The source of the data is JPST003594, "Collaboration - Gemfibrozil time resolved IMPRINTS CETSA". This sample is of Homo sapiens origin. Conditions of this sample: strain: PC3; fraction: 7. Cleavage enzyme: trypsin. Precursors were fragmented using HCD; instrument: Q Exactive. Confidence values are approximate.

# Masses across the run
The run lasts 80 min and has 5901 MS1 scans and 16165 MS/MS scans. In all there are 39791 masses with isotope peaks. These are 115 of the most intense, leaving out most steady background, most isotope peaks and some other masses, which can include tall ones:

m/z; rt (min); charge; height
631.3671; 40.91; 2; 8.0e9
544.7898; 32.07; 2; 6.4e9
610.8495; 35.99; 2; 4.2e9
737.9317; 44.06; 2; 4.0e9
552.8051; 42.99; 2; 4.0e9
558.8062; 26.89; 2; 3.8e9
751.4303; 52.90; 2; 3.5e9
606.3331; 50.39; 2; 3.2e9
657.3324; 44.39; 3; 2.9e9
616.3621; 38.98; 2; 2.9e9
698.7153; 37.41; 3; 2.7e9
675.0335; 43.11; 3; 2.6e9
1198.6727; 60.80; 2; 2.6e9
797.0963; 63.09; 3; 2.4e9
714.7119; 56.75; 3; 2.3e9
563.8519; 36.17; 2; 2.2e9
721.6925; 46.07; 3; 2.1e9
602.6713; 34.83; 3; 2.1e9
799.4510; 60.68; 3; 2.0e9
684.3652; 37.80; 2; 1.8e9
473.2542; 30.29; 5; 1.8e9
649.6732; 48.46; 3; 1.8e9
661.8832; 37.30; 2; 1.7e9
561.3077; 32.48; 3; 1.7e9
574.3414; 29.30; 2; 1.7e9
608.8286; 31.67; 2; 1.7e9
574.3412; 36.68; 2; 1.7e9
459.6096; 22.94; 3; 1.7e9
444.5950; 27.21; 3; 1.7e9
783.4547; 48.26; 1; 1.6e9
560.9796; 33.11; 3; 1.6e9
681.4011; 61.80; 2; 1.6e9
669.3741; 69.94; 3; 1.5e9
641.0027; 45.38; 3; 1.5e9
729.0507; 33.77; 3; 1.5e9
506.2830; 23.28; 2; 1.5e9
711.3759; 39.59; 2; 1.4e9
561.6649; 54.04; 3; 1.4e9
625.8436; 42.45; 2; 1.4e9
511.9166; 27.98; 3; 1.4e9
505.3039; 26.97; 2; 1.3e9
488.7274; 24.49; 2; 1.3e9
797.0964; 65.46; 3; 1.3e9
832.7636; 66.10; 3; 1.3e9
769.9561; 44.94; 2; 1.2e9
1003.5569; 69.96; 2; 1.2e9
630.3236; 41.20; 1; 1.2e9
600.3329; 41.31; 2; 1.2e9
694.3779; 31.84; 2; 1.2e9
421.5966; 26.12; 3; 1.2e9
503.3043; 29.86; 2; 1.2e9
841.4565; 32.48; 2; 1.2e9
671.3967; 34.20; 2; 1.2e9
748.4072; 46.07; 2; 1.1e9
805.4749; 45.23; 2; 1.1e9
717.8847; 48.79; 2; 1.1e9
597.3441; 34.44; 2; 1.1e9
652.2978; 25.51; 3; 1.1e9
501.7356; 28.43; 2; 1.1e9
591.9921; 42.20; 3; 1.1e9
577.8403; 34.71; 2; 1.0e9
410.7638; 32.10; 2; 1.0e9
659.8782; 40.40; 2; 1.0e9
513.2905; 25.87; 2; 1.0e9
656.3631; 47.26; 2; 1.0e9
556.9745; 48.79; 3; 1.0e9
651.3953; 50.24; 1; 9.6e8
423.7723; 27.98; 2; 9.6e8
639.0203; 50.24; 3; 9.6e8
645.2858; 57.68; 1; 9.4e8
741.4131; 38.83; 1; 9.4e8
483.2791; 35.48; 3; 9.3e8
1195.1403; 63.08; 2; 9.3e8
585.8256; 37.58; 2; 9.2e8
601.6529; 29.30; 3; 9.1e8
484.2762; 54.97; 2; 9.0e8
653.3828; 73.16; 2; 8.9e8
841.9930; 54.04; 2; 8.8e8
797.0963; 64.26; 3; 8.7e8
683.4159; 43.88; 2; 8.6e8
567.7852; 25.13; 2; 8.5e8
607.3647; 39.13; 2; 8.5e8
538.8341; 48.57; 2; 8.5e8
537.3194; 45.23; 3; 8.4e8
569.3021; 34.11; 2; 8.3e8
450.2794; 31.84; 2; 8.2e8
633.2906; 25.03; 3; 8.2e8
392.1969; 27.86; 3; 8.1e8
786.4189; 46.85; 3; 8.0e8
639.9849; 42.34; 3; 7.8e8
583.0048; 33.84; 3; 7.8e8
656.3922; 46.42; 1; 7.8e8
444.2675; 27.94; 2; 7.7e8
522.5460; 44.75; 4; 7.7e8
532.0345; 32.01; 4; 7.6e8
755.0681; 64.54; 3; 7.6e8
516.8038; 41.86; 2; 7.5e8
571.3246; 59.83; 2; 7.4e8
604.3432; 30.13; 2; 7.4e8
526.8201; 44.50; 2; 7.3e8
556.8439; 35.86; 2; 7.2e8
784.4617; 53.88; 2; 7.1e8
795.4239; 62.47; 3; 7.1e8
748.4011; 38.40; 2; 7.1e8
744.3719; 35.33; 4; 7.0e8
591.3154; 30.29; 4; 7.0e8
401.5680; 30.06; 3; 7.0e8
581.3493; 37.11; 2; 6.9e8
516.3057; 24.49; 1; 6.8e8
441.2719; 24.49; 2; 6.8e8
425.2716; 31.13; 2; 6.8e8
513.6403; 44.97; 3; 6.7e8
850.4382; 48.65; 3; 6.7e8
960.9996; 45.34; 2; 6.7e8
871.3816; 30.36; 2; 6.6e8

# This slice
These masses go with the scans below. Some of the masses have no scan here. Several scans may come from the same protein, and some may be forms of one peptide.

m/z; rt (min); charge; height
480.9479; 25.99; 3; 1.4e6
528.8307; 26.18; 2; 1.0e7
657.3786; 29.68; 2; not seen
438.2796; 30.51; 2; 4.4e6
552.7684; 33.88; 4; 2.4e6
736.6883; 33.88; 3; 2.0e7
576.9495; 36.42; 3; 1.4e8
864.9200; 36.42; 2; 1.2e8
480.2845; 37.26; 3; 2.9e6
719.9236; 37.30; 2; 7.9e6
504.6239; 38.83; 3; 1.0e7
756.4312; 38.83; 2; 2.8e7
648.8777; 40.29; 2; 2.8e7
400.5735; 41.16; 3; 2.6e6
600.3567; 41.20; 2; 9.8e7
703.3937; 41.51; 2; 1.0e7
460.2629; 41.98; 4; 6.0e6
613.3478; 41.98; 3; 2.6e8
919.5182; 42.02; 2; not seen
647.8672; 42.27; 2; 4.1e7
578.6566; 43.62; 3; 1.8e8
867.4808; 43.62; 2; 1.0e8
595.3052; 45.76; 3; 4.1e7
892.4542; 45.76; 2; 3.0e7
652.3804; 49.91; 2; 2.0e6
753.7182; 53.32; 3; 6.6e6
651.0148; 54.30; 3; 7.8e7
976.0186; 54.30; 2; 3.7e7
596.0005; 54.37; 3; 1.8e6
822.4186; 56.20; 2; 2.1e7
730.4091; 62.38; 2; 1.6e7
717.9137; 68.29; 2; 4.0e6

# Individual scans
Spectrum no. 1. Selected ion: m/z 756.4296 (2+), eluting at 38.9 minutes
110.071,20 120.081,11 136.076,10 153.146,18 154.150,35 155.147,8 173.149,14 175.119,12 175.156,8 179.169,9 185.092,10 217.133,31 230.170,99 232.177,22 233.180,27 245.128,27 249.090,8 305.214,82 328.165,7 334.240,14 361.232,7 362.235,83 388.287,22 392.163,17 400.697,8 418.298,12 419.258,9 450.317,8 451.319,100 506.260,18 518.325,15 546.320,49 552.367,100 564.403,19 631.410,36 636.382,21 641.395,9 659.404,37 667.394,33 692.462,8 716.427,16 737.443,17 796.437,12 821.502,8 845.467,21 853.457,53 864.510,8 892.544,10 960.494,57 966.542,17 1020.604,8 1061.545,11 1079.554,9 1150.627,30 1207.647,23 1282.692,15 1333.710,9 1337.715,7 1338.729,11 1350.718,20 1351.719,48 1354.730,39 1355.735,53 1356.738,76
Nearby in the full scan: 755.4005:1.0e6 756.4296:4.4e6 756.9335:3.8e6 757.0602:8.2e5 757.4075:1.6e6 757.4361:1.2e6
Match: [+304.2071]-GPSLGEDTK[+304.2071], 99%
Interpreted peaks: 451.32 [y1]; 552.37 [y2]; 362.24 [b1]; 305.21 [tag ion]; 960.49 [b7]; 853.46 [y5]; 546.32 [b3]; 659.40 [b4]; 631.41 [a4]; 667.39 [y3]; 1150.63 [y8]; 845.47 [b6]; 966.54 [y6]; 716.43 [b5]; 518.33 [a3]; 334.24 [a1]; 796.44 [y4]; 1061.55 [b8]; 641.40 [b4-H2O]

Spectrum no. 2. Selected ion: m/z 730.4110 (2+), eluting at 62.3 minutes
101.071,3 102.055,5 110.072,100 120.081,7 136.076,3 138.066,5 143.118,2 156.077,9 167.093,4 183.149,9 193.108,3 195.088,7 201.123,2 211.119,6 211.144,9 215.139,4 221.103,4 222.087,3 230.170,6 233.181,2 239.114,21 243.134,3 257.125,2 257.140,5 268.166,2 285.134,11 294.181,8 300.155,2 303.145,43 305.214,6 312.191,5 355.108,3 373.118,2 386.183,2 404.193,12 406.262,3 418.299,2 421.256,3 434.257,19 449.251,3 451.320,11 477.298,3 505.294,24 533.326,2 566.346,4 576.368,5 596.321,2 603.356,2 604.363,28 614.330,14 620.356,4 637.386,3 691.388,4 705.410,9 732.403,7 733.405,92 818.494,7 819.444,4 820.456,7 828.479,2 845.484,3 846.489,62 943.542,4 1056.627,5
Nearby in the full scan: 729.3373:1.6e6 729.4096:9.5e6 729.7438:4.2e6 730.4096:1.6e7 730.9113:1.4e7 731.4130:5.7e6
Match: [+304.2071]-EAVELPLTHF, 99%
Interpreted peaks: 110.07 [immonium H]; 733.41 [b4]; 846.49 [b5]; 303.15 [y2]; 604.36 [b3]; 505.29 [b2]; 239.11 [int. TH]; 434.26 [b1]; 614.33 [y5]; 404.19 [y3]; 285.13 [y2-H2O]; 211.14 [int. LP]; 183.15 [int. LP-CO]; 705.41 [a4]; 294.18 [int. PLT-H2O]; 120.08 [immonium F]; 818.49 [a5]; 211.12 [int. TH-CO]; 305.21 [tag ion]; 312.19 [int. PLT]; 102.06 [immonium E]; 576.37 [a3]; 1056.63 [b7]; 215.14 [int. LT]; 943.54 [b6]; 221.10 [int. TH-H2O]; 477.30 [a2]; 449.25 [int. PLTH]; 243.13 [int. EL]; 406.26 [a1]; 300.16 [int. AVE]; 828.48 [b5-H2O]; 386.18 [y3-H2O]; 596.32 [y5-H2O]

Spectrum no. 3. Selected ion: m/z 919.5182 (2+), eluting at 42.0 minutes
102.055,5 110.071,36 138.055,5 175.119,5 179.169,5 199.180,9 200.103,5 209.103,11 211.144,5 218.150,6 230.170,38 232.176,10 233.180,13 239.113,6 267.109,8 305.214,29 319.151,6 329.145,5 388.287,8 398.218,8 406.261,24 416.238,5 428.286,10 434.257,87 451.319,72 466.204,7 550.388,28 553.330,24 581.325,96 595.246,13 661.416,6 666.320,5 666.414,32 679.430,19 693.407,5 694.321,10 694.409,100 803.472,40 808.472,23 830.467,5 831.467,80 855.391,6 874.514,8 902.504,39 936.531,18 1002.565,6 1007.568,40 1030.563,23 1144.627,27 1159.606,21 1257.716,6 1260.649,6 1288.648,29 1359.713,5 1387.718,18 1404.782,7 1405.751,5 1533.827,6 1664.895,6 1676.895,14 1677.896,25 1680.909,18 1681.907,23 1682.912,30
Match: [+304.2071]-EFLHAQEEVK[+304.2071], 99%
Interpreted peaks: 694.41 [b3]; 581.33 [b2]; 434.26 [b1]; 831.47 [b4]; 451.32 [y1]; 803.47 [a4]; 1007.57 [y6]; 902.50 [b5]; 110.07 [immonium H]; 666.41 [a3]; 305.21 [tag ion]; 1288.65 [b8]; 550.39 [y2]; 1144.63 [y7]; 553.33 [a2]; 406.26 [a1]; 1030.56 [b6]; 808.47 [y4]; 1159.61 [b7]; 679.43 [y3]; 936.53 [y5]; 1387.72 [b9]; 209.10 [int. HA]; 874.51 [a5]; 398.22 [int. FLH]; 1404.78 [y9]; 466.20 [int. HAQE]; 1257.72 [y8]; 661.42 [y3-H2O]; 1260.65 [a8]; 1002.57 [a6]; 1359.71 [a9]; 329.15 [int. AQE]; 200.10 [int. AQ]; 102.06 [immonium E]

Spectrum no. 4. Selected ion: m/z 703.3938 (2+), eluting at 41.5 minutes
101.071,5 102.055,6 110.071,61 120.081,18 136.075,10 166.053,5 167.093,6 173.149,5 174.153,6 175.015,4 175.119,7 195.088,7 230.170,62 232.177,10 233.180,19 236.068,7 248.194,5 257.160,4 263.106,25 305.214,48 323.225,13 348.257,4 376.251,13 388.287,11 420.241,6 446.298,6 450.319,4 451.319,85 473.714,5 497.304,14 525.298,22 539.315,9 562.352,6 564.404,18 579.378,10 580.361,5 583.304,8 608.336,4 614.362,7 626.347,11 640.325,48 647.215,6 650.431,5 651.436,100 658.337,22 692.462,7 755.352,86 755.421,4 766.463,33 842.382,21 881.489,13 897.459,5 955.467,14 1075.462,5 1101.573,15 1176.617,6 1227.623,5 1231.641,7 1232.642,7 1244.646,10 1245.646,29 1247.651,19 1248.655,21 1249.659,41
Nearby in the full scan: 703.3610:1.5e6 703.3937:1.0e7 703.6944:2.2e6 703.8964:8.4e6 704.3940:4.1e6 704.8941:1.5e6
Match: [+304.2071]-GYDDVTK[+304.2071], 25%; or another sequence or form, 75%
Interpreted peaks: 651.44 [y3]; 755.35 [b4]; 451.32 [y1]; 640.33 [b3]; 305.21 [tag ion]; 766.46 [y4]; 525.30 [b2]; 955.47 [b6]; 497.30 [a2]; 881.49 [y5]; 136.08 [immonium Y]

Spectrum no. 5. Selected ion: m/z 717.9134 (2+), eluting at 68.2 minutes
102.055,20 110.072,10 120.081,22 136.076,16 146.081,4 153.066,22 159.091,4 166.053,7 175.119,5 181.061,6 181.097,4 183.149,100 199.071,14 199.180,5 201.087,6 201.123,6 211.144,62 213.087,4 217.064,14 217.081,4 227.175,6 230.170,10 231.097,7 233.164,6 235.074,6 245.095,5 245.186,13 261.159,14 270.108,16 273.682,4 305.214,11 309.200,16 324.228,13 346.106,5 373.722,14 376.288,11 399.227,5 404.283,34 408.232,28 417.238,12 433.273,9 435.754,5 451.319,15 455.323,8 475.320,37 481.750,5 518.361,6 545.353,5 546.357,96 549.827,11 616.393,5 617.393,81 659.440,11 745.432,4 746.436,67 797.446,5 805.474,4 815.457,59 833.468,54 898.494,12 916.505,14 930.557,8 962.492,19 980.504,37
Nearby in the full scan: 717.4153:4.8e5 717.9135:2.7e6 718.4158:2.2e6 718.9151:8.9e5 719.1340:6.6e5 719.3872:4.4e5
Match: [+304.2071]-VAAAESM[+15.9949]PLLL, 99%
Interpreted peaks: 183.15 [int. PL-CO]; 546.36 [b3]; 617.39 [b4]; 746.44 [b5]; 211.14 [int. PL]; 815.46 [b6-H2O]; 833.47 [b6]; 475.32 [b2]; 980.50 [b7]; 404.28 [b1]; 102.06 [immonium E]; 962.49 [b7-H2O]; 199.07 [int. ES-H2O]; 217.06 [int. SM[+15.9949]-H2O]; 916.51 [b7-CH4SO]; 245.19 [y2]; 324.23 [int. PLL]; 305.21 [tag ion]; 376.29 [a1]; 455.32 [y4]; 201.09 [int. AE]; 518.36 [a3]; 227.18 [y2-H2O]; 235.07 [int. SM[+15.9949]]; 245.10 [int. M[+15.9949]P]; 217.08 [int. ES]; 805.47 [a6]

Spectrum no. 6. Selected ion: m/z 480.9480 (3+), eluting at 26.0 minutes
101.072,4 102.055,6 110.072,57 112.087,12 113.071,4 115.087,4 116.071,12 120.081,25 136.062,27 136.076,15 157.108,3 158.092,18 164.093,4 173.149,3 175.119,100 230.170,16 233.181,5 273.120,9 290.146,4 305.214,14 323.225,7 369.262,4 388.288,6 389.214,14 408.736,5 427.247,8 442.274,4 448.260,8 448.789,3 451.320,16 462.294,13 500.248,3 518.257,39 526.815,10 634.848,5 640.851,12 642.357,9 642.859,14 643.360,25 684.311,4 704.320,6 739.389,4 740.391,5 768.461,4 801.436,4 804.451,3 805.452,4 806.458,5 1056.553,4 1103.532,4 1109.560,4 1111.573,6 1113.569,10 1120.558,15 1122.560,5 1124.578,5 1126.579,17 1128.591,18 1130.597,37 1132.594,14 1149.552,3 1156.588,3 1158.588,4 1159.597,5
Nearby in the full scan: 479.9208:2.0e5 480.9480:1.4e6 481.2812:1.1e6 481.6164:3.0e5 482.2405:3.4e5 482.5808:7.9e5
Match: [+304.2071]-K[+304.2071]AN[+0.9840]EVDR, 99%
Interpreted peaks: 175.12 [y1]; 518.26 [y4]; 158.09 [y1-NH3]; 389.21 [y3]; 305.21 [tag ion]; 462.29 [b3++]; 112.09 [immonium R-NH3]; 526.82 [b4++]; 273.12 [y2-NH3]; 704.32 [y6]; 102.06 [immonium E]; 290.15 [y2]; 369.26 [b1++]; 500.25 [y4-H2O]; 157.11 [y1-H2O]

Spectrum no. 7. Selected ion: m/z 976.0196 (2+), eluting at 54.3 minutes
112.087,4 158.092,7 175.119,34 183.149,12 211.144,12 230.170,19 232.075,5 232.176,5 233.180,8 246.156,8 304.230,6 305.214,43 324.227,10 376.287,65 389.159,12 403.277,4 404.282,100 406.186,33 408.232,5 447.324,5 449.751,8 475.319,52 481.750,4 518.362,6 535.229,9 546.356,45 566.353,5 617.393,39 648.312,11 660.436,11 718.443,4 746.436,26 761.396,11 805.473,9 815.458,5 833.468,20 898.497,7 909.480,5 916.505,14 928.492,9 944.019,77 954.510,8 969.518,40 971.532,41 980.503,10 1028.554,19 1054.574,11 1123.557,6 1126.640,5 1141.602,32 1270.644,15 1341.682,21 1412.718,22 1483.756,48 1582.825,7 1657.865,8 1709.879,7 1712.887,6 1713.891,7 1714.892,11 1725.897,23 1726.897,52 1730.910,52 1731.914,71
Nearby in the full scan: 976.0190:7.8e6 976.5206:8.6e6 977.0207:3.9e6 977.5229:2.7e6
Against scan 5, the neutral mass is about 516.21 Da heavier. Recurring here: scan 5's b1, b2, b3, b4, b5, b6 and b7. Moved by the same mass: scan 5's y2 to 761.40 (y6 here), y4 to 971.53 (y8 here).
Match: [+304.2071]-VAAAESM[+15.9949]PLLLEC[+57.0215]AR, 99%
Interpreted peaks: 404.28 [b1]; 944.02 [p-CH4SO++]; 376.29 [a1]; 475.32 [b2]; 1483.76 [y14-CH4SO]; 546.36 [b3]; 305.21 [tag ion]; 971.53 [y8]; 617.39 [b4]; 175.12 [y1]; 406.19 [y3]; 1141.60 [y10-CH4SO]; 746.44 [b5]; 1412.72 [y13-CH4SO]; 1341.68 [y12-CH4SO]; 833.47 [b6]; 1270.64 [y11-CH4SO]; 916.51 [b7-CH4SO]; 389.16 [y3-NH3]; 183.15 [int. PL-CO]; 211.14 [int. PL]; 648.31 [y5]; 1054.57 [y9-CH4SO]; 761.40 [y6]; 980.50 [b7]; 324.23 [int. PLL]; 535.23 [y4]; 805.47 [a6]; 246.16 [y2]; 954.51 [y8-NH3]; 158.09 [y1-NH3]; 518.36 [a3]; 1126.64 [b9-CH4SO]; 232.08 [int. C[+57.0215]A]; 815.46 [b6-H2O]; 566.35 [int. PLLLE]; 447.32 [a2]; 718.44 [a5]; 112.09 [immonium R-NH3]

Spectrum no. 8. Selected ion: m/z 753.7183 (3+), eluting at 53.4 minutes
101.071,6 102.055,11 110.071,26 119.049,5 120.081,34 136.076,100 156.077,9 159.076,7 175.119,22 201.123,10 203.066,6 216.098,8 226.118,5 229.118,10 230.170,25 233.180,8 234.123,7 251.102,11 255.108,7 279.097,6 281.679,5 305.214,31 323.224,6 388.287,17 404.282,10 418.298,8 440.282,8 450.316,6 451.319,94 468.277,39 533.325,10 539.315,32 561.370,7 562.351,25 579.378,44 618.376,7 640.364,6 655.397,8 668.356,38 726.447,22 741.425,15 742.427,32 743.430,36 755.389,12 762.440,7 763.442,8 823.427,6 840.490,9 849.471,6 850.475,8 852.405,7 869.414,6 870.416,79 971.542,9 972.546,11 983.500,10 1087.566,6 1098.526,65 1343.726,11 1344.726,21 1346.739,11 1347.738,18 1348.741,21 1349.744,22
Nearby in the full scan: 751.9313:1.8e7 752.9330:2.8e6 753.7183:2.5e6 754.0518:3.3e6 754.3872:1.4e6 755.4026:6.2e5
Match: [+304.2071]-YAESDLDYGTNFQK[+304.2071], 99%
Interpreted peaks: 136.08 [immonium Y]; 451.32 [y1]; 870.42 [b5]; 1098.53 [b7]; 579.38 [y2]; 468.28 [b1]; 668.36 [b3]; 120.08 [immonium F]; 539.32 [b2]; 305.21 [tag ion]; 562.35 [y2-NH3]; 726.45 [y3]; 755.39 [b4]; 251.10 [int. DY-CO]; 102.06 [immonium E]; 229.12 [int. DL]; 201.12 [int. DL-CO]; 983.50 [b6]; 840.49 [y4]; 440.28 [a1]; 216.10 [int. TN]; 159.08 [int. GT]; 852.41 [b5-H2O]; 561.37 [y2-H2O]; 203.07 [int. SD]; 101.07 [immonium Q]; 640.36 [a3]; 279.10 [int. DY]; 281.68 [y2-NH3++]

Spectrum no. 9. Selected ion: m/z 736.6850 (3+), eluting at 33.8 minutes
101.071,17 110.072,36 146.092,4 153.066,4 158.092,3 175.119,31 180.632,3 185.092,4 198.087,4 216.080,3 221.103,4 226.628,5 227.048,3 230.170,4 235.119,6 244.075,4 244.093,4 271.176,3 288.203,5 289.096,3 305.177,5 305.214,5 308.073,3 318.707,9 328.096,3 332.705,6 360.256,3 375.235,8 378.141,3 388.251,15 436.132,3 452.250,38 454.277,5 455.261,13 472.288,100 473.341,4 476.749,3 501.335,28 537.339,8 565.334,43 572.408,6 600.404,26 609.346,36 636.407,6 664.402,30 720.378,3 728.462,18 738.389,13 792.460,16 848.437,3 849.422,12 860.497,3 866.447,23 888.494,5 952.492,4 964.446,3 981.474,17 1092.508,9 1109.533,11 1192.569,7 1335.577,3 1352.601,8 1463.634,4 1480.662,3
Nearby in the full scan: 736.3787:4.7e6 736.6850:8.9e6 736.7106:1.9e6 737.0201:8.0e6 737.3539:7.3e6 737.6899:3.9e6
Match: [+304.2071]-M[+15.9949]LVQC[+57.0215]M[+15.9949]QDQEHPSIR, 90%
Interpreted peaks: 472.29 [y4]; 565.33 [b2]; 452.25 [b1]; 110.07 [immonium H]; 609.35 [y5]; 175.12 [y1]; 664.40 [b3]; 501.34 [b2-CH4SO]; 600.40 [b3-CH4SO]; 866.45 [y7]; 728.46 [b4-CH4SO]; 981.47 [y8]; 101.07 [immonium Q]; 792.46 [b4]; 455.26 [y4-NH3]; 738.39 [y6]; 849.42 [y7-NH3]; 1109.53 [y9]; 1092.51 [y9-NH3]; 1352.60 [y11-CH4SO]; 375.24 [y3]; 537.34 [a2]; 1192.57 [y10-CH4SO]; 235.12 [int. HP]; 636.41 [a3]; 305.21 [tag ion]; 305.18 [y5++]; 288.20 [y2]; 454.28 [y4-H2O]; 888.49 [b5-CH4SO]; 952.49 [b5]; 185.09 [int. PS]; 244.09 [int. QD]; 271.18 [y2-NH3]; 1480.66 [y12-CH4SO]; 848.44 [y7-H2O]; 158.09 [y1-NH3]; 720.38 [y6-H2O]; 964.45 [y8-NH3]; 308.07 [int. C[+57.0215]M[+15.9949]]; 289.10 [int. QC[+57.0215]]; 436.13 [int. QC[+57.0215]M[+15.9949]]

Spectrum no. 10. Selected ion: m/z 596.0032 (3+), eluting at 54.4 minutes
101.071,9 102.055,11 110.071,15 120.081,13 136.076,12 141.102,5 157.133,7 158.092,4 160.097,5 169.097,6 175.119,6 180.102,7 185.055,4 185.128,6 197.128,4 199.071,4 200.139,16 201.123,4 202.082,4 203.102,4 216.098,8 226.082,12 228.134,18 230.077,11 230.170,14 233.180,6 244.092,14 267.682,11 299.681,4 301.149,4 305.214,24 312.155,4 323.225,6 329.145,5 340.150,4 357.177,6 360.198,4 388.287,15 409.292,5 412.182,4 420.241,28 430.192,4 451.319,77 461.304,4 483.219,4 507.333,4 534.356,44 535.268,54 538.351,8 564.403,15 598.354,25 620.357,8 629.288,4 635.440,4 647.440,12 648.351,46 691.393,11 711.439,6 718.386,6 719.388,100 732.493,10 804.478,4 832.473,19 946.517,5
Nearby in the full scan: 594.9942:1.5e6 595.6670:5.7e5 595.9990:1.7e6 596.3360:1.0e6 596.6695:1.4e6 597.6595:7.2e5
Match: no peptide assigned

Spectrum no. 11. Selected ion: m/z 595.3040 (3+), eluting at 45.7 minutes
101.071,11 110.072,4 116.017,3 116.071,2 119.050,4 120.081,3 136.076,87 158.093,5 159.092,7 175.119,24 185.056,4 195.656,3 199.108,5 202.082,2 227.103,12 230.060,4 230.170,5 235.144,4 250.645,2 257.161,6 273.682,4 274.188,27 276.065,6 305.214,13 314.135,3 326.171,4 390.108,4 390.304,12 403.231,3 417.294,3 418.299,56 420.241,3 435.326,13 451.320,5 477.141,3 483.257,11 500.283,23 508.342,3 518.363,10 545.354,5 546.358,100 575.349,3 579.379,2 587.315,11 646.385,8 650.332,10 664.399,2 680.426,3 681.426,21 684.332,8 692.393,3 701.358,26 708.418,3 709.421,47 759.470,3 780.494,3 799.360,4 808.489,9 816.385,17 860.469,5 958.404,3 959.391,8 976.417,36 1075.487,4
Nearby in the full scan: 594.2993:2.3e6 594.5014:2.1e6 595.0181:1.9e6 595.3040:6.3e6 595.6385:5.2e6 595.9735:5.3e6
Match: [+304.2071]-LQYVC[+57.0215]DNSPEVR, 99%
Interpreted peaks: 546.36 [b2]; 136.08 [immonium Y]; 418.30 [b1]; 709.42 [b3]; 976.42 [y8]; 274.19 [y2]; 701.36 [y6]; 175.12 [y1]; 500.28 [y4]; 681.43 [a3]; 816.39 [y7]; 305.21 [tag ion]; 390.30 [a1]; 227.10 [int. PE]; 587.32 [y5]; 483.26 [y4-NH3]; 101.07 [immonium Q]; 518.36 [a2]; 808.49 [b4]; 959.39 [y8-NH3]; 684.33 [y6-NH3]; 276.07 [int. C[+57.0215]D]; 257.16 [y2-NH3]; 158.09 [y1-NH3]; 199.11 [int. PE-CO]; 799.36 [y7-NH3]; 326.17 [int. PEV]; 1075.49 [y9]; 390.11 [int. C[+57.0215]DN]; 403.23 [y3]; 314.14 [int. SPE]; 958.40 [y8-H2O]; 477.14 [int. C[+57.0215]DNS]; 780.49 [a4]; 692.39 [b3-NH3]; 250.65 [y4++]; 202.08 [int. NS]

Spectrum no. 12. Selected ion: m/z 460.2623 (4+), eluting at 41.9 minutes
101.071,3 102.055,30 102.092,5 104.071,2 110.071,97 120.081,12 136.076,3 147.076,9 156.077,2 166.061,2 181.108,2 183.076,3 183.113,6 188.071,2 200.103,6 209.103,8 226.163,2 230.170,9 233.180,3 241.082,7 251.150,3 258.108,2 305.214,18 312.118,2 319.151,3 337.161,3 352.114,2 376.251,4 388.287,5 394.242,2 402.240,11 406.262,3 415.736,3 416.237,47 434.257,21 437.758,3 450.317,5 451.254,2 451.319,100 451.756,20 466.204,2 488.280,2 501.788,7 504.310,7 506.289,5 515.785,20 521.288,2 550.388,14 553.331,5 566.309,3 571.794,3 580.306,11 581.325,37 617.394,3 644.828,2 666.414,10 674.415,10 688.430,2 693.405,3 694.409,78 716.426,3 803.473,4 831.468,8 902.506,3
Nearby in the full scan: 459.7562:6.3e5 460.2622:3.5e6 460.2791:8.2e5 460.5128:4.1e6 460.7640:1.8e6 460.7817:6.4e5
Same neutral mass as scan 3, at another charge and at about the same time. Recurring here: scan 3's b1, b2, b3, b4, b5, y1 and y2.
Match: [+304.2071]-EFLHAQEEVK[+304.2071], 99%
Interpreted peaks: 451.32 [y1]; 110.07 [immonium H]; 694.41 [b3]; 416.24 [b4++]; 581.33 [b2]; 102.06 [immonium E]; 434.26 [b1]; 451.76 [b5++]; 515.79 [b6++]; 305.21 [tag ion]; 550.39 [y2]; 120.08 [immonium F]; 580.31 [b7++]; 666.41 [a3]; 831.47 [b4]; 209.10 [int. HA]; 200.10 [int. AQ]; 553.33 [a2]; 803.47 [a4]; 101.07 [immonium Q]; 571.79 [b7-NH3++]; 406.26 [a1]; 337.16 [int. HAQ]; 251.15 [int. LH]; 902.51 [b5]; 644.83 [b8++]; 181.11 [int. HA-CO]; 258.11 [int. QE]; 466.20 [int. HAQE]; 226.16 [y1++]

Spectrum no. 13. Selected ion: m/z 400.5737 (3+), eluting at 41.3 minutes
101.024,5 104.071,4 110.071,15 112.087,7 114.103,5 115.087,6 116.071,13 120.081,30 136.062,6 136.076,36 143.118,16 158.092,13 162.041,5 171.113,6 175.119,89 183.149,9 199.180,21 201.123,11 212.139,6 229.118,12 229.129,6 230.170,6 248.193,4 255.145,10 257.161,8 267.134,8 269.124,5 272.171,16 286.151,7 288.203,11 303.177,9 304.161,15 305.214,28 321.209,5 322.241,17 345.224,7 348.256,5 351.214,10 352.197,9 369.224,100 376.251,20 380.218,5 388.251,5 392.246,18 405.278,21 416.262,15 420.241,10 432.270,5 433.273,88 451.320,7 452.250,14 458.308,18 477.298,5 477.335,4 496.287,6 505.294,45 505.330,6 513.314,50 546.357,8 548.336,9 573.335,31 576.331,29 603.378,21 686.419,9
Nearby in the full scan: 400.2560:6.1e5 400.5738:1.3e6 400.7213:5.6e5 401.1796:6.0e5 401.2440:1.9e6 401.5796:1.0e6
Match: [+304.2071]-QIGIDPPR, 98%
Interpreted peaks: 369.22 [y3]; 175.12 [y1]; 433.27 [b1]; 305.21 [tag ion]; 603.38 [b3]; 405.28 [a1]; 272.17 [y2]; 158.09 [y1-NH3]; 255.15 [y2-NH3]; 351.21 [y3-H2O]; 352.20 [y3-NH3]; 546.36 [b2]; 112.09 [immonium R-NH3]

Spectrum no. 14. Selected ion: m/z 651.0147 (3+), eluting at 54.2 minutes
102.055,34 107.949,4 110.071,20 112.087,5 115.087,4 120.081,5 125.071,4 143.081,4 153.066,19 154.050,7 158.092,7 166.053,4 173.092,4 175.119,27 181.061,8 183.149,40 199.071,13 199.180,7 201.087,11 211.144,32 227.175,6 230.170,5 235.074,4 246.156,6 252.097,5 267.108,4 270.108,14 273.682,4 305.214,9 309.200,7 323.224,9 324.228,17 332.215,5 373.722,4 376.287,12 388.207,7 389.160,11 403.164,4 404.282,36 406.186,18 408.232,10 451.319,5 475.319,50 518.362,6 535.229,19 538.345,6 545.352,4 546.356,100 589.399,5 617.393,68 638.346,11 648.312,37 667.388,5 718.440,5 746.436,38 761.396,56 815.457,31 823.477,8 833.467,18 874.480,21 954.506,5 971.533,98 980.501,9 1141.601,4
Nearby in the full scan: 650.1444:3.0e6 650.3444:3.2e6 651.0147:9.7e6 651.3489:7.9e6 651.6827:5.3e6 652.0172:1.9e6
The same neutral mass as scan 7, in a different charge state and at about the same time. Recurring here: scan 7's b7, y1, y2, y3, y4, y5, y6 and y8.
Match: [+304.2071]-VAAAESM[+15.9949]PLLLEC[+57.0215]AR, 99%
Interpreted peaks: 546.36 [b3]; 971.53 [y8]; 617.39 [b4]; 761.40 [y6]; 475.32 [b2]; 183.15 [int. PL-CO]; 746.44 [b5]; 648.31 [y5]; 404.28 [b1]; 102.06 [immonium E]; 211.14 [int. PL]; 815.46 [b6-H2O]; 175.12 [y1]; 874.48 [y7]; 535.23 [y4]; 833.47 [b6]; 406.19 [y3]; 324.23 [int. PLL]; 376.29 [a1]; 201.09 [int. AE]; 389.16 [y3-NH3]; 305.21 [tag ion]; 980.50 [b7]; 199.18 [int. LL-CO]; 158.09 [y1-NH3]; 518.36 [a3]; 227.18 [int. LL]; 246.16 [y2]; 954.51 [y8-NH3]; 718.44 [a5]; 112.09 [immonium R-NH3]; 589.40 [a4]; 173.09 [int. AE-CO]; 1141.60 [y10-CH4SO]; 235.07 [int. SM[+15.9949]]; 115.09 [int. AA-CO]; 143.08 [int. AA]; 403.16 [int. LEC[+57.0215]]

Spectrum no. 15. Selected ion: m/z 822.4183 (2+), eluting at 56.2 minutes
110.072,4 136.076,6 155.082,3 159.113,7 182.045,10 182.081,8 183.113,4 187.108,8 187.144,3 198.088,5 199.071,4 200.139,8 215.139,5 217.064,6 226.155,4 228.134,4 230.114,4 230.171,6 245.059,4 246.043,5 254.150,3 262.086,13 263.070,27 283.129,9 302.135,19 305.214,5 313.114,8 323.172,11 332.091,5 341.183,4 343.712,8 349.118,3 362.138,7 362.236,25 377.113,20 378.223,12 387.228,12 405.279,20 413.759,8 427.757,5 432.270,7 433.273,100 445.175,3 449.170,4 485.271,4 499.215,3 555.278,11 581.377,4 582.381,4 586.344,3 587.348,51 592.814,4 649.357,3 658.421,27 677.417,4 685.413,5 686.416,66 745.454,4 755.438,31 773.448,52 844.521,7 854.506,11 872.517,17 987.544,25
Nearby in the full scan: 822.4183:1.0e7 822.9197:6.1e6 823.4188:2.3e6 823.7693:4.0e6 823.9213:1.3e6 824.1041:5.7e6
Match: [+304.2071]-GAPGVSVDM[+15.9949]NITY, 99%
Interpreted peaks: 433.27 [b2]; 686.42 [b5]; 773.45 [b6]; 587.35 [b4]; 755.44 [b6-H2O]; 263.07 [int. DM[+15.9949]]; 658.42 [a5]; 362.24 [b1]; 987.54 [b8]; 405.28 [a2]; 377.11 [int. DM[+15.9949]N]; 302.14 [int. SVD]; 872.52 [b7]; 262.09 [int. M[+15.9949]N]; 854.51 [b7-H2O]; 555.28 [int. PGVSVD]; 283.13 [y2]; 187.11 [int. VS]; 182.08 [y1]; 200.14 [int. NI-CO]; 159.11 [int. VS-CO]; 844.52 [a7]; 362.14 [int. VDM[+15.9949]]; 136.08 [immonium Y]; 305.21 [tag ion]; 215.14 [int. IT]; 228.13 [int. NI]; 341.18 [int. PGVS]; 449.17 [int. SVDM[+15.9949]]; 745.45 [a6]; 187.14 [int. IT-CO]; 254.15 [int. PGV]; 155.08 [int. PG]

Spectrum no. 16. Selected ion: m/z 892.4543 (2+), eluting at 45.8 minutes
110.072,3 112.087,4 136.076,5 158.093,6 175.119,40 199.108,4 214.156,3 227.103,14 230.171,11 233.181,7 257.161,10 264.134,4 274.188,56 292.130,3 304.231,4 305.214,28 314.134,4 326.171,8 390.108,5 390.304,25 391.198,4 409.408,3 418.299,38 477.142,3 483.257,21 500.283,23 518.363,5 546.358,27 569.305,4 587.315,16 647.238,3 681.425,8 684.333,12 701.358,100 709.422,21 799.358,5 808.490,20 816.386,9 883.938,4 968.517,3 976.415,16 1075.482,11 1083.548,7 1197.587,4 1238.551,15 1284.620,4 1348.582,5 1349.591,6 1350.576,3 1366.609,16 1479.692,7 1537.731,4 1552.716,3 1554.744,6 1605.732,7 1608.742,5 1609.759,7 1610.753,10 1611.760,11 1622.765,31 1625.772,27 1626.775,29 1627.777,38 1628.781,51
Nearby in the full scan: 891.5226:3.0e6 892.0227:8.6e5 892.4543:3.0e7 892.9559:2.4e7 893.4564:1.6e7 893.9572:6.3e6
Same neutral mass as scan 11, in a different charge state and at about the same time. The peaks in common include that scan's y1, y2, y4, y5, y6, y7, y8 and y9.
Match: [+304.2071]-LQYVC[+57.0215]DNSPEVR, 99%
Interpreted peaks: 701.36 [y6]; 274.19 [y2]; 175.12 [y1]; 418.30 [b1]; 305.21 [tag ion]; 546.36 [b2]; 390.30 [a1]; 500.28 [y4]; 709.42 [b3]; 483.26 [y4-NH3]; 808.49 [b4]; 587.32 [y5]; 976.42 [y8]; 1366.61 [y11]; 1238.55 [y10]; 227.10 [int. PE]; 684.33 [y6-NH3]; 1075.48 [y9]; 257.16 [y2-NH3]; 816.39 [y7]; 326.17 [int. PEV]; 681.43 [a3]; 1083.55 [b6]; 1349.59 [y11-NH3]; 158.09 [y1-NH3]; 390.11 [int. C[+57.0215]DN]; 518.36 [a2]; 799.36 [y7-NH3]; 136.08 [immonium Y]; 199.11 [int. PE-CO]; 391.20 [int. QYV]; 1197.59 [b7]; 1284.62 [b8]; 314.13 [int. SPE]; 883.94 [p-NH3++]; 569.31 [y5-H2O]; 264.13 [int. QY-CO]; 112.09 [immonium R-NH3]; 477.14 [int. C[+57.0215]DNS]; 968.52 [b5]; 292.13 [int. QY]

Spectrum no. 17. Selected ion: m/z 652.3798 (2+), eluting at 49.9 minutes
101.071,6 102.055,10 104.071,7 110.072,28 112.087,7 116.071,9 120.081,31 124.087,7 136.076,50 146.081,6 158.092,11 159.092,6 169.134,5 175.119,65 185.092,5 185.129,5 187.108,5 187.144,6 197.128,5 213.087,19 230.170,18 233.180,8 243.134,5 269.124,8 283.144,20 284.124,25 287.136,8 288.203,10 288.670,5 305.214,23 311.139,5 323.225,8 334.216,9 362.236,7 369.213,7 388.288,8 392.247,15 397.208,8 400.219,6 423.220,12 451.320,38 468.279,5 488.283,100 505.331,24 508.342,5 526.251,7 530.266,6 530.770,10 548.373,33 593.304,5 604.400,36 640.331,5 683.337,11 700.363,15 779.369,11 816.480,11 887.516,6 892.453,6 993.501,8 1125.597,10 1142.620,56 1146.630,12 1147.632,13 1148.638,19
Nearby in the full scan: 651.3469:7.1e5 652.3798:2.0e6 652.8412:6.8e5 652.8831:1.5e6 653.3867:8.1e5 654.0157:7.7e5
Match: [+304.2071]-SLVPDALER, 99%
Interpreted peaks: 488.28 [y4]; 175.12 [y1]; 604.40 [b3]; 284.12 [int. PDA]; 505.33 [b2]; 305.21 [tag ion]; 700.36 [y6]; 392.25 [b1]; 683.34 [y6-NH3]; 158.09 [y1-NH3]; 816.48 [b5]; 102.06 [immonium E]; 287.14 [y2-NH3]; 397.21 [int. PDAL]; 526.25 [int. PDALE]; 112.09 [immonium R-NH3]; 400.22 [y7++]; 887.52 [b6]

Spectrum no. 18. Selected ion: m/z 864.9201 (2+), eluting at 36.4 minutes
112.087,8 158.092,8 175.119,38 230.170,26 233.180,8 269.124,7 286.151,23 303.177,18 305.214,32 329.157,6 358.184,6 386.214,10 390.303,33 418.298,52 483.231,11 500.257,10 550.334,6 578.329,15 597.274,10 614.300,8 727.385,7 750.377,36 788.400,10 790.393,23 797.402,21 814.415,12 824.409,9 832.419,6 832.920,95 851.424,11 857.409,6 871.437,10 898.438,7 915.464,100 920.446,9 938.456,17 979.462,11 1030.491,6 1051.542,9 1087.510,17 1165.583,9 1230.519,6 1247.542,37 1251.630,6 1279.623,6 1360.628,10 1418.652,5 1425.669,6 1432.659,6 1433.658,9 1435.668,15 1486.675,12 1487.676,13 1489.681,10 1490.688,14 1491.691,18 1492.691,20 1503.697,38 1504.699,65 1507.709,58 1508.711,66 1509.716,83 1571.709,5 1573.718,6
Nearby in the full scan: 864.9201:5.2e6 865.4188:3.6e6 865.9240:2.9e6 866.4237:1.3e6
Match: [+304.2071]-LC[+57.0215]GDTSLNNM[+15.9949]QR, 99%
Interpreted peaks: 915.46 [y8-CH4SO]; 832.92 [p-CH4SO++]; 418.30 [b1]; 175.12 [y1]; 1247.54 [y11-CH4SO]; 750.38 [b4]; 390.30 [a1]; 305.21 [tag ion]; 286.15 [y2-NH3]; 303.18 [y2]; 938.46 [b6]; 1087.51 [y10-CH4SO]; 578.33 [b2]; 814.42 [y7-CH4SO]; 851.42 [b5]; 979.46 [y8]; 500.26 [y4-CH4SO]; 386.21 [y3-CH4SO]; 1165.58 [b8]; 1051.54 [b7]; 920.45 [b6-H2O]; 614.30 [y5-CH4SO]; 158.09 [y1-NH3]; 112.09 [immonium R-NH3]; 727.39 [y6-CH4SO]; 1030.49 [y9-CH4SO]; 1251.63 [a9]; 550.33 [a2]; 1279.62 [b9]

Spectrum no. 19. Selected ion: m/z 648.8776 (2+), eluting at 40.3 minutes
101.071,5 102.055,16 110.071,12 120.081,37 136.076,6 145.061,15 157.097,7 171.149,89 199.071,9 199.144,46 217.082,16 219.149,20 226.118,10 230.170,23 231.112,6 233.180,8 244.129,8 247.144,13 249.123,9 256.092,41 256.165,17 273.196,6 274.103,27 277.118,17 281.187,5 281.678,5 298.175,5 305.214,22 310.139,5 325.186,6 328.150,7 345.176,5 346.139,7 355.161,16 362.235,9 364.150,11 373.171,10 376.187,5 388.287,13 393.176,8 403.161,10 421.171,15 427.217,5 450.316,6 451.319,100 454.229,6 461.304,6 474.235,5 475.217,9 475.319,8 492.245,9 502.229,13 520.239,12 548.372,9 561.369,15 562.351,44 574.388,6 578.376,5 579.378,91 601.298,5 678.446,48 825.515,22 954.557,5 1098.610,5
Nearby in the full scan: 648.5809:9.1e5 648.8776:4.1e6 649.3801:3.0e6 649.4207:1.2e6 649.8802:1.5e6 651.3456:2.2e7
Match: VVGSEFVQK[+304.2071], 99%
Interpreted peaks: 451.32 [y1]; 579.38 [y2]; 171.15 [a2]; 678.45 [y3]; 199.14 [b2]; 562.35 [y2-NH3]; 256.09 [int. GSE-H2O]; 120.08 [immonium F]; 274.10 [int. GSE]; 305.21 [tag ion]; 825.52 [y4]; 219.15 [int. FV-CO]; 277.12 [int. EF]; 256.17 [b3]; 217.08 [int. SE]; 102.06 [immonium E]; 145.06 [int. GS]; 561.37 [y2-H2O]; 421.17 [int. GSEF]; 247.14 [int. FV]; 364.15 [int. SEF]; 226.12 [int. VGS-H2O]; 373.17 [int. VGSE]; 249.12 [int. EF-CO]; 199.07 [int. SE-H2O]; 244.13 [int. VGS]; 346.14 [int. SEF-H2O]; 157.10 [int. VG]; 325.19 [b4-H2O]; 454.23 [b5-H2O]; 101.07 [immonium Q]; 1098.61 [y7]; 601.30 [b6-H2O]; 954.56 [y5]; 376.19 [int. EFV]

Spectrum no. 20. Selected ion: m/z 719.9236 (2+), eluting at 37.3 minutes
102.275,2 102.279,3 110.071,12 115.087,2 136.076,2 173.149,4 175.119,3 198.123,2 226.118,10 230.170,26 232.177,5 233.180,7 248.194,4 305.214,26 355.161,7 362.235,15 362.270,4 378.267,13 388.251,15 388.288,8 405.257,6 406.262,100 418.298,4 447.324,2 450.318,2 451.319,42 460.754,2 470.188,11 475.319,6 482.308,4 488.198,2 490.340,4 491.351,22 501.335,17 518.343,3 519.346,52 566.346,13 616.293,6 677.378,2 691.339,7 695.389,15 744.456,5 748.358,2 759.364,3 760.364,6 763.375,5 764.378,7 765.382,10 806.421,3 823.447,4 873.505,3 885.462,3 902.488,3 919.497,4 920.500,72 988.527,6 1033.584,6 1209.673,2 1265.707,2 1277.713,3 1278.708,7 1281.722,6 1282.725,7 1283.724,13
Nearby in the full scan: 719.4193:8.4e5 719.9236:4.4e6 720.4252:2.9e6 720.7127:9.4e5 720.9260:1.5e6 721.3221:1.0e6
Match: [+304.2071]-TIPQEDK[+304.2071], 99%
Interpreted peaks: 406.26 [b1]; 920.50 [y5]; 519.35 [b2]; 451.32 [y1]; 305.21 [tag ion]; 491.35 [a2]; 501.34 [b2-H2O]; 695.39 [y3]; 566.35 [y2]; 378.27 [a1]; 470.19 [int. PQED]; 226.12 [int. PQ]; 355.16 [int. PQE]; 988.53 [b6]; 1033.58 [y6]; 744.46 [b4]; 823.45 [y4]; 873.51 [b5]; 902.49 [y5-H2O]; 806.42 [y4-NH3]; 677.38 [y3-H2O]; 198.12 [int. PQ-CO]; 460.75 [y5++]

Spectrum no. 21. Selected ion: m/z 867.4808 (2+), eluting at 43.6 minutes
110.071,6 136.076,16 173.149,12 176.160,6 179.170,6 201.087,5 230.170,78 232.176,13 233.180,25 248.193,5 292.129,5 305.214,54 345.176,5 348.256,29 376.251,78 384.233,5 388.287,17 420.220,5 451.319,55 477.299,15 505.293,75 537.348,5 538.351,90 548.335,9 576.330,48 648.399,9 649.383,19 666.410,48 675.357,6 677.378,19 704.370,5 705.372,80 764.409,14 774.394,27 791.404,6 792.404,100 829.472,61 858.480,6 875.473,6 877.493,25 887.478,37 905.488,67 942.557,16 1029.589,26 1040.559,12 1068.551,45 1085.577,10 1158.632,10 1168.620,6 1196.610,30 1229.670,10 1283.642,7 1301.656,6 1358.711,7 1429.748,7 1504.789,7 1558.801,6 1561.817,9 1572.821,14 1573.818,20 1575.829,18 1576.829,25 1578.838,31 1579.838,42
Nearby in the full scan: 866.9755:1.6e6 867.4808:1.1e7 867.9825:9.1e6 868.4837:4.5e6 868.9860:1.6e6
Match: [+304.2071]-AEAESLYQSK[+304.2071], 99%
Interpreted peaks: 792.40 [b5]; 538.35 [y2]; 705.37 [b4]; 376.25 [b1]; 505.29 [b2]; 905.49 [b6]; 829.47 [y4]; 451.32 [y1]; 305.21 [tag ion]; 576.33 [b3]; 666.41 [y3]; 1068.55 [b7]; 887.48 [b6-H2O]; 1196.61 [b8]; 348.26 [a1]; 774.39 [b5-H2O]; 1029.59 [y6]; 877.49 [a6]; 677.38 [a4]; 649.38 [y3-NH3]; 942.56 [y5]; 136.08 [immonium Y]; 477.30 [a2]; 764.41 [a5]; 1040.56 [a7]; 1229.67 [y8]; 1158.63 [y7]; 648.40 [y3-H2O]; 548.34 [a3]; 1358.71 [y9]; 1283.64 [b9]; 1168.62 [a8]; 858.48 [p-H2O++]; 292.13 [int. YQ]; 201.09 [int. EA]

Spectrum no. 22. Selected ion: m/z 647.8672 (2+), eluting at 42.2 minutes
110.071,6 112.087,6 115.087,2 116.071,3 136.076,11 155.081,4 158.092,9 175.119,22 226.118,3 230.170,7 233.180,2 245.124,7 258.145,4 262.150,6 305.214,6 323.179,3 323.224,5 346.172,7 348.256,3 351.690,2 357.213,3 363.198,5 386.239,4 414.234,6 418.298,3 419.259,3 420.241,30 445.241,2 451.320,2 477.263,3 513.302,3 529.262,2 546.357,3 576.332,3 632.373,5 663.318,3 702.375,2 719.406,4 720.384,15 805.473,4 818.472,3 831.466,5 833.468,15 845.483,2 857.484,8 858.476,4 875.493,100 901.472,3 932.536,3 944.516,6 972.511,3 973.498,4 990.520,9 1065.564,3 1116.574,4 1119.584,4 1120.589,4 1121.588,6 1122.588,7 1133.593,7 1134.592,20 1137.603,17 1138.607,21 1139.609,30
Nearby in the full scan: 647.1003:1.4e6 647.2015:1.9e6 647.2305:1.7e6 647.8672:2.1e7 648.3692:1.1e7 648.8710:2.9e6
Match: [+304.2071]-N[+0.9840]GVSGLVTSR, 99%
Interpreted peaks: 875.49 [y9]; 420.24 [b1]; 175.12 [y1]; 833.47 [b6]; 720.38 [b5]; 158.09 [y1-NH3]; 857.48 [y9-H2O]; 346.17 [y3-NH3]; 245.12 [y2-NH3]; 112.09 [immonium R-NH3]; 262.15 [y2]; 305.21 [tag ion]; 363.20 [y3]; 632.37 [y6]; 719.41 [y7]; 805.47 [a6]; 258.15 [int. SGL]; 477.26 [b2]; 932.54 [b7]; 818.47 [y8]; 357.21 [int. VSGL]; 576.33 [b3]; 445.24 [y4-NH3]; 702.38 [b5-H2O]; 351.69 [y7-NH3++]

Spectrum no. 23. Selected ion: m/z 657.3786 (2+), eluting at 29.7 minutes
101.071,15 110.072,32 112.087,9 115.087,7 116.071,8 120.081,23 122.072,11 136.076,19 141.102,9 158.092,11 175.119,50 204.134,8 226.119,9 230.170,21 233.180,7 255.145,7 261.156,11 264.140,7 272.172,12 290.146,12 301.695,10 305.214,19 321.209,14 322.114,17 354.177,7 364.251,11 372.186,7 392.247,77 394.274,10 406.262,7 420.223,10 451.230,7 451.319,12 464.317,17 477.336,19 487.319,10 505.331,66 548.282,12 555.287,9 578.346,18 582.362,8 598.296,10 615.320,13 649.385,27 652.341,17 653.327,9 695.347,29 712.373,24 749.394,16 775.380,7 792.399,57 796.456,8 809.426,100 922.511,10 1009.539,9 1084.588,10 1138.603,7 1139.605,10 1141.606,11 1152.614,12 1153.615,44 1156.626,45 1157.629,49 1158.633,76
Match: [+304.2071]-SIPPPQQSR, 99%
Interpreted peaks: 809.43 [y7]; 392.25 [b1]; 505.33 [b2]; 792.40 [y7-NH3]; 175.12 [y1]; 695.35 [y6-NH3]; 712.37 [y6]; 477.34 [a2]; 305.21 [tag ion]; 101.07 [immonium Q]; 615.32 [y5]; 548.28 [int. PPPQQ]; 364.25 [a1]; 158.09 [y1-NH3]; 487.32 [b2-H2O]; 420.22 [int. PPPQ]; 922.51 [y8]; 598.30 [y5-NH3]; 112.09 [immonium R-NH3]; 451.23 [int. PPQQ]; 354.18 [int. PQQ]

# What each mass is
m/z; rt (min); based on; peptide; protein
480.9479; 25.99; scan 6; [+304.2071]-K[+304.2071]AN[+0.9840]EVDR; PRPS1 (or a close relative)
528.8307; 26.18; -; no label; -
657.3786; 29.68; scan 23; [+304.2071]-SIPPPQQSR; EPHA2
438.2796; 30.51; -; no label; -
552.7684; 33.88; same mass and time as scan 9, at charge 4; [+304.2071]-M[+15.9949]LVQC[+57.0215]M[+15.9949]QDQEHPSIR; IPO5
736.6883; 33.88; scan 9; [+304.2071]-M[+15.9949]LVQC[+57.0215]M[+15.9949]QDQEHPSIR; IPO5
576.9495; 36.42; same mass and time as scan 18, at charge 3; [+304.2071]-LC[+57.0215]GDTSLNNM[+15.9949]QR; IPO5
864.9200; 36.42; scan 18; [+304.2071]-LC[+57.0215]GDTSLNNM[+15.9949]QR; IPO5
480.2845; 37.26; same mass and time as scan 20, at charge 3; [+304.2071]-TIPQEDK[+304.2071]; PRPS1 (or a close relative)
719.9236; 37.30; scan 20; [+304.2071]-TIPQEDK[+304.2071]; PRPS1 (or a close relative)
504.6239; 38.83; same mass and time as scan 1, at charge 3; [+304.2071]-GPSLGEDTK[+304.2071]; MAPT
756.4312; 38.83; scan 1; [+304.2071]-GPSLGEDTK[+304.2071]; MAPT
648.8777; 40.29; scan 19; VVGSEFVQK[+304.2071]; PSMC4
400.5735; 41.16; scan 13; [+304.2071]-QIGIDPPR; PSMC4
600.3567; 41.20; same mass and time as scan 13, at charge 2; [+304.2071]-QIGIDPPR; PSMC4
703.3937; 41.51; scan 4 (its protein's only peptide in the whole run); [+304.2071]-GYDDVTK[+304.2071] (only a guess); SLC2A2, if the peptide is right (rests on one peptide)
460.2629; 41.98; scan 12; [+304.2071]-EFLHAQEEVK[+304.2071]; PSMC4
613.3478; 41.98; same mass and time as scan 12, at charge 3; [+304.2071]-EFLHAQEEVK[+304.2071]; PSMC4
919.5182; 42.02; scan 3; [+304.2071]-EFLHAQEEVK[+304.2071]; PSMC4
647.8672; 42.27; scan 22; [+304.2071]-N[+0.9840]GVSGLVTSR; EPHA2
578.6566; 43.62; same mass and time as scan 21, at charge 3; [+304.2071]-AEAESLYQSK[+304.2071]; KRT1 (or a close relative), a contaminant
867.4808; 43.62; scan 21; [+304.2071]-AEAESLYQSK[+304.2071]; KRT1 (or a close relative), a contaminant
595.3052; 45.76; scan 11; [+304.2071]-LQYVC[+57.0215]DNSPEVR; IPO5
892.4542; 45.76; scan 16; [+304.2071]-LQYVC[+57.0215]DNSPEVR; IPO5
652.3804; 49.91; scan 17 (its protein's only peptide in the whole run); [+304.2071]-SLVPDALER; SRR (rests on one peptide)
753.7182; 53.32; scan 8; [+304.2071]-YAESDLDYGTNFQK[+304.2071]; EPHA2
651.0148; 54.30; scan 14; [+304.2071]-VAAAESM[+15.9949]PLLLEC[+57.0215]AR; IPO5
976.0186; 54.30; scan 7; [+304.2071]-VAAAESM[+15.9949]PLLLEC[+57.0215]AR; IPO5
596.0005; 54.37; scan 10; no label; -
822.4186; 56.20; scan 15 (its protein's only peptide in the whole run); [+304.2071]-GAPGVSVDM[+15.9949]NITY; ACOT13 (rests on one peptide)
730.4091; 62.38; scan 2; [+304.2071]-EAVELPLTHF; PSMC4
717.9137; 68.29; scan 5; [+304.2071]-VAAAESM[+15.9949]PLLL; IPO5

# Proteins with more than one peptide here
- Scans 2, 3, 12, 13 and 19: 4 peptides of 26S proteasome regulatory subunit 6B (PSMC4, P43686). These scans cover residues 71-80, 179-188, 193-200 and 230-238 of its 418 residues.
- Scans 5, 7, 9, 11, 14, 16 and 18: 5 peptides of Importin-5 (IPO5, O00410). These scans cover residues 176-190, 265-276, 721-735 and 911-922 of its 1097 residues.
- Scans 6 and 20: 2 peptides of Ribose-phosphate pyrophosphokinase 1 (PRPS1, P60891). These scans cover residues 198-204 and 274-280 of its 318 residues. Each could also come from a close relative.
- Scans 8, 22 and 23: 3 peptides of Ephrin type-A receptor 2 (EPHA2, P29317). These scans cover residues 123-136, 416-425 and 457-465 of its 976 residues.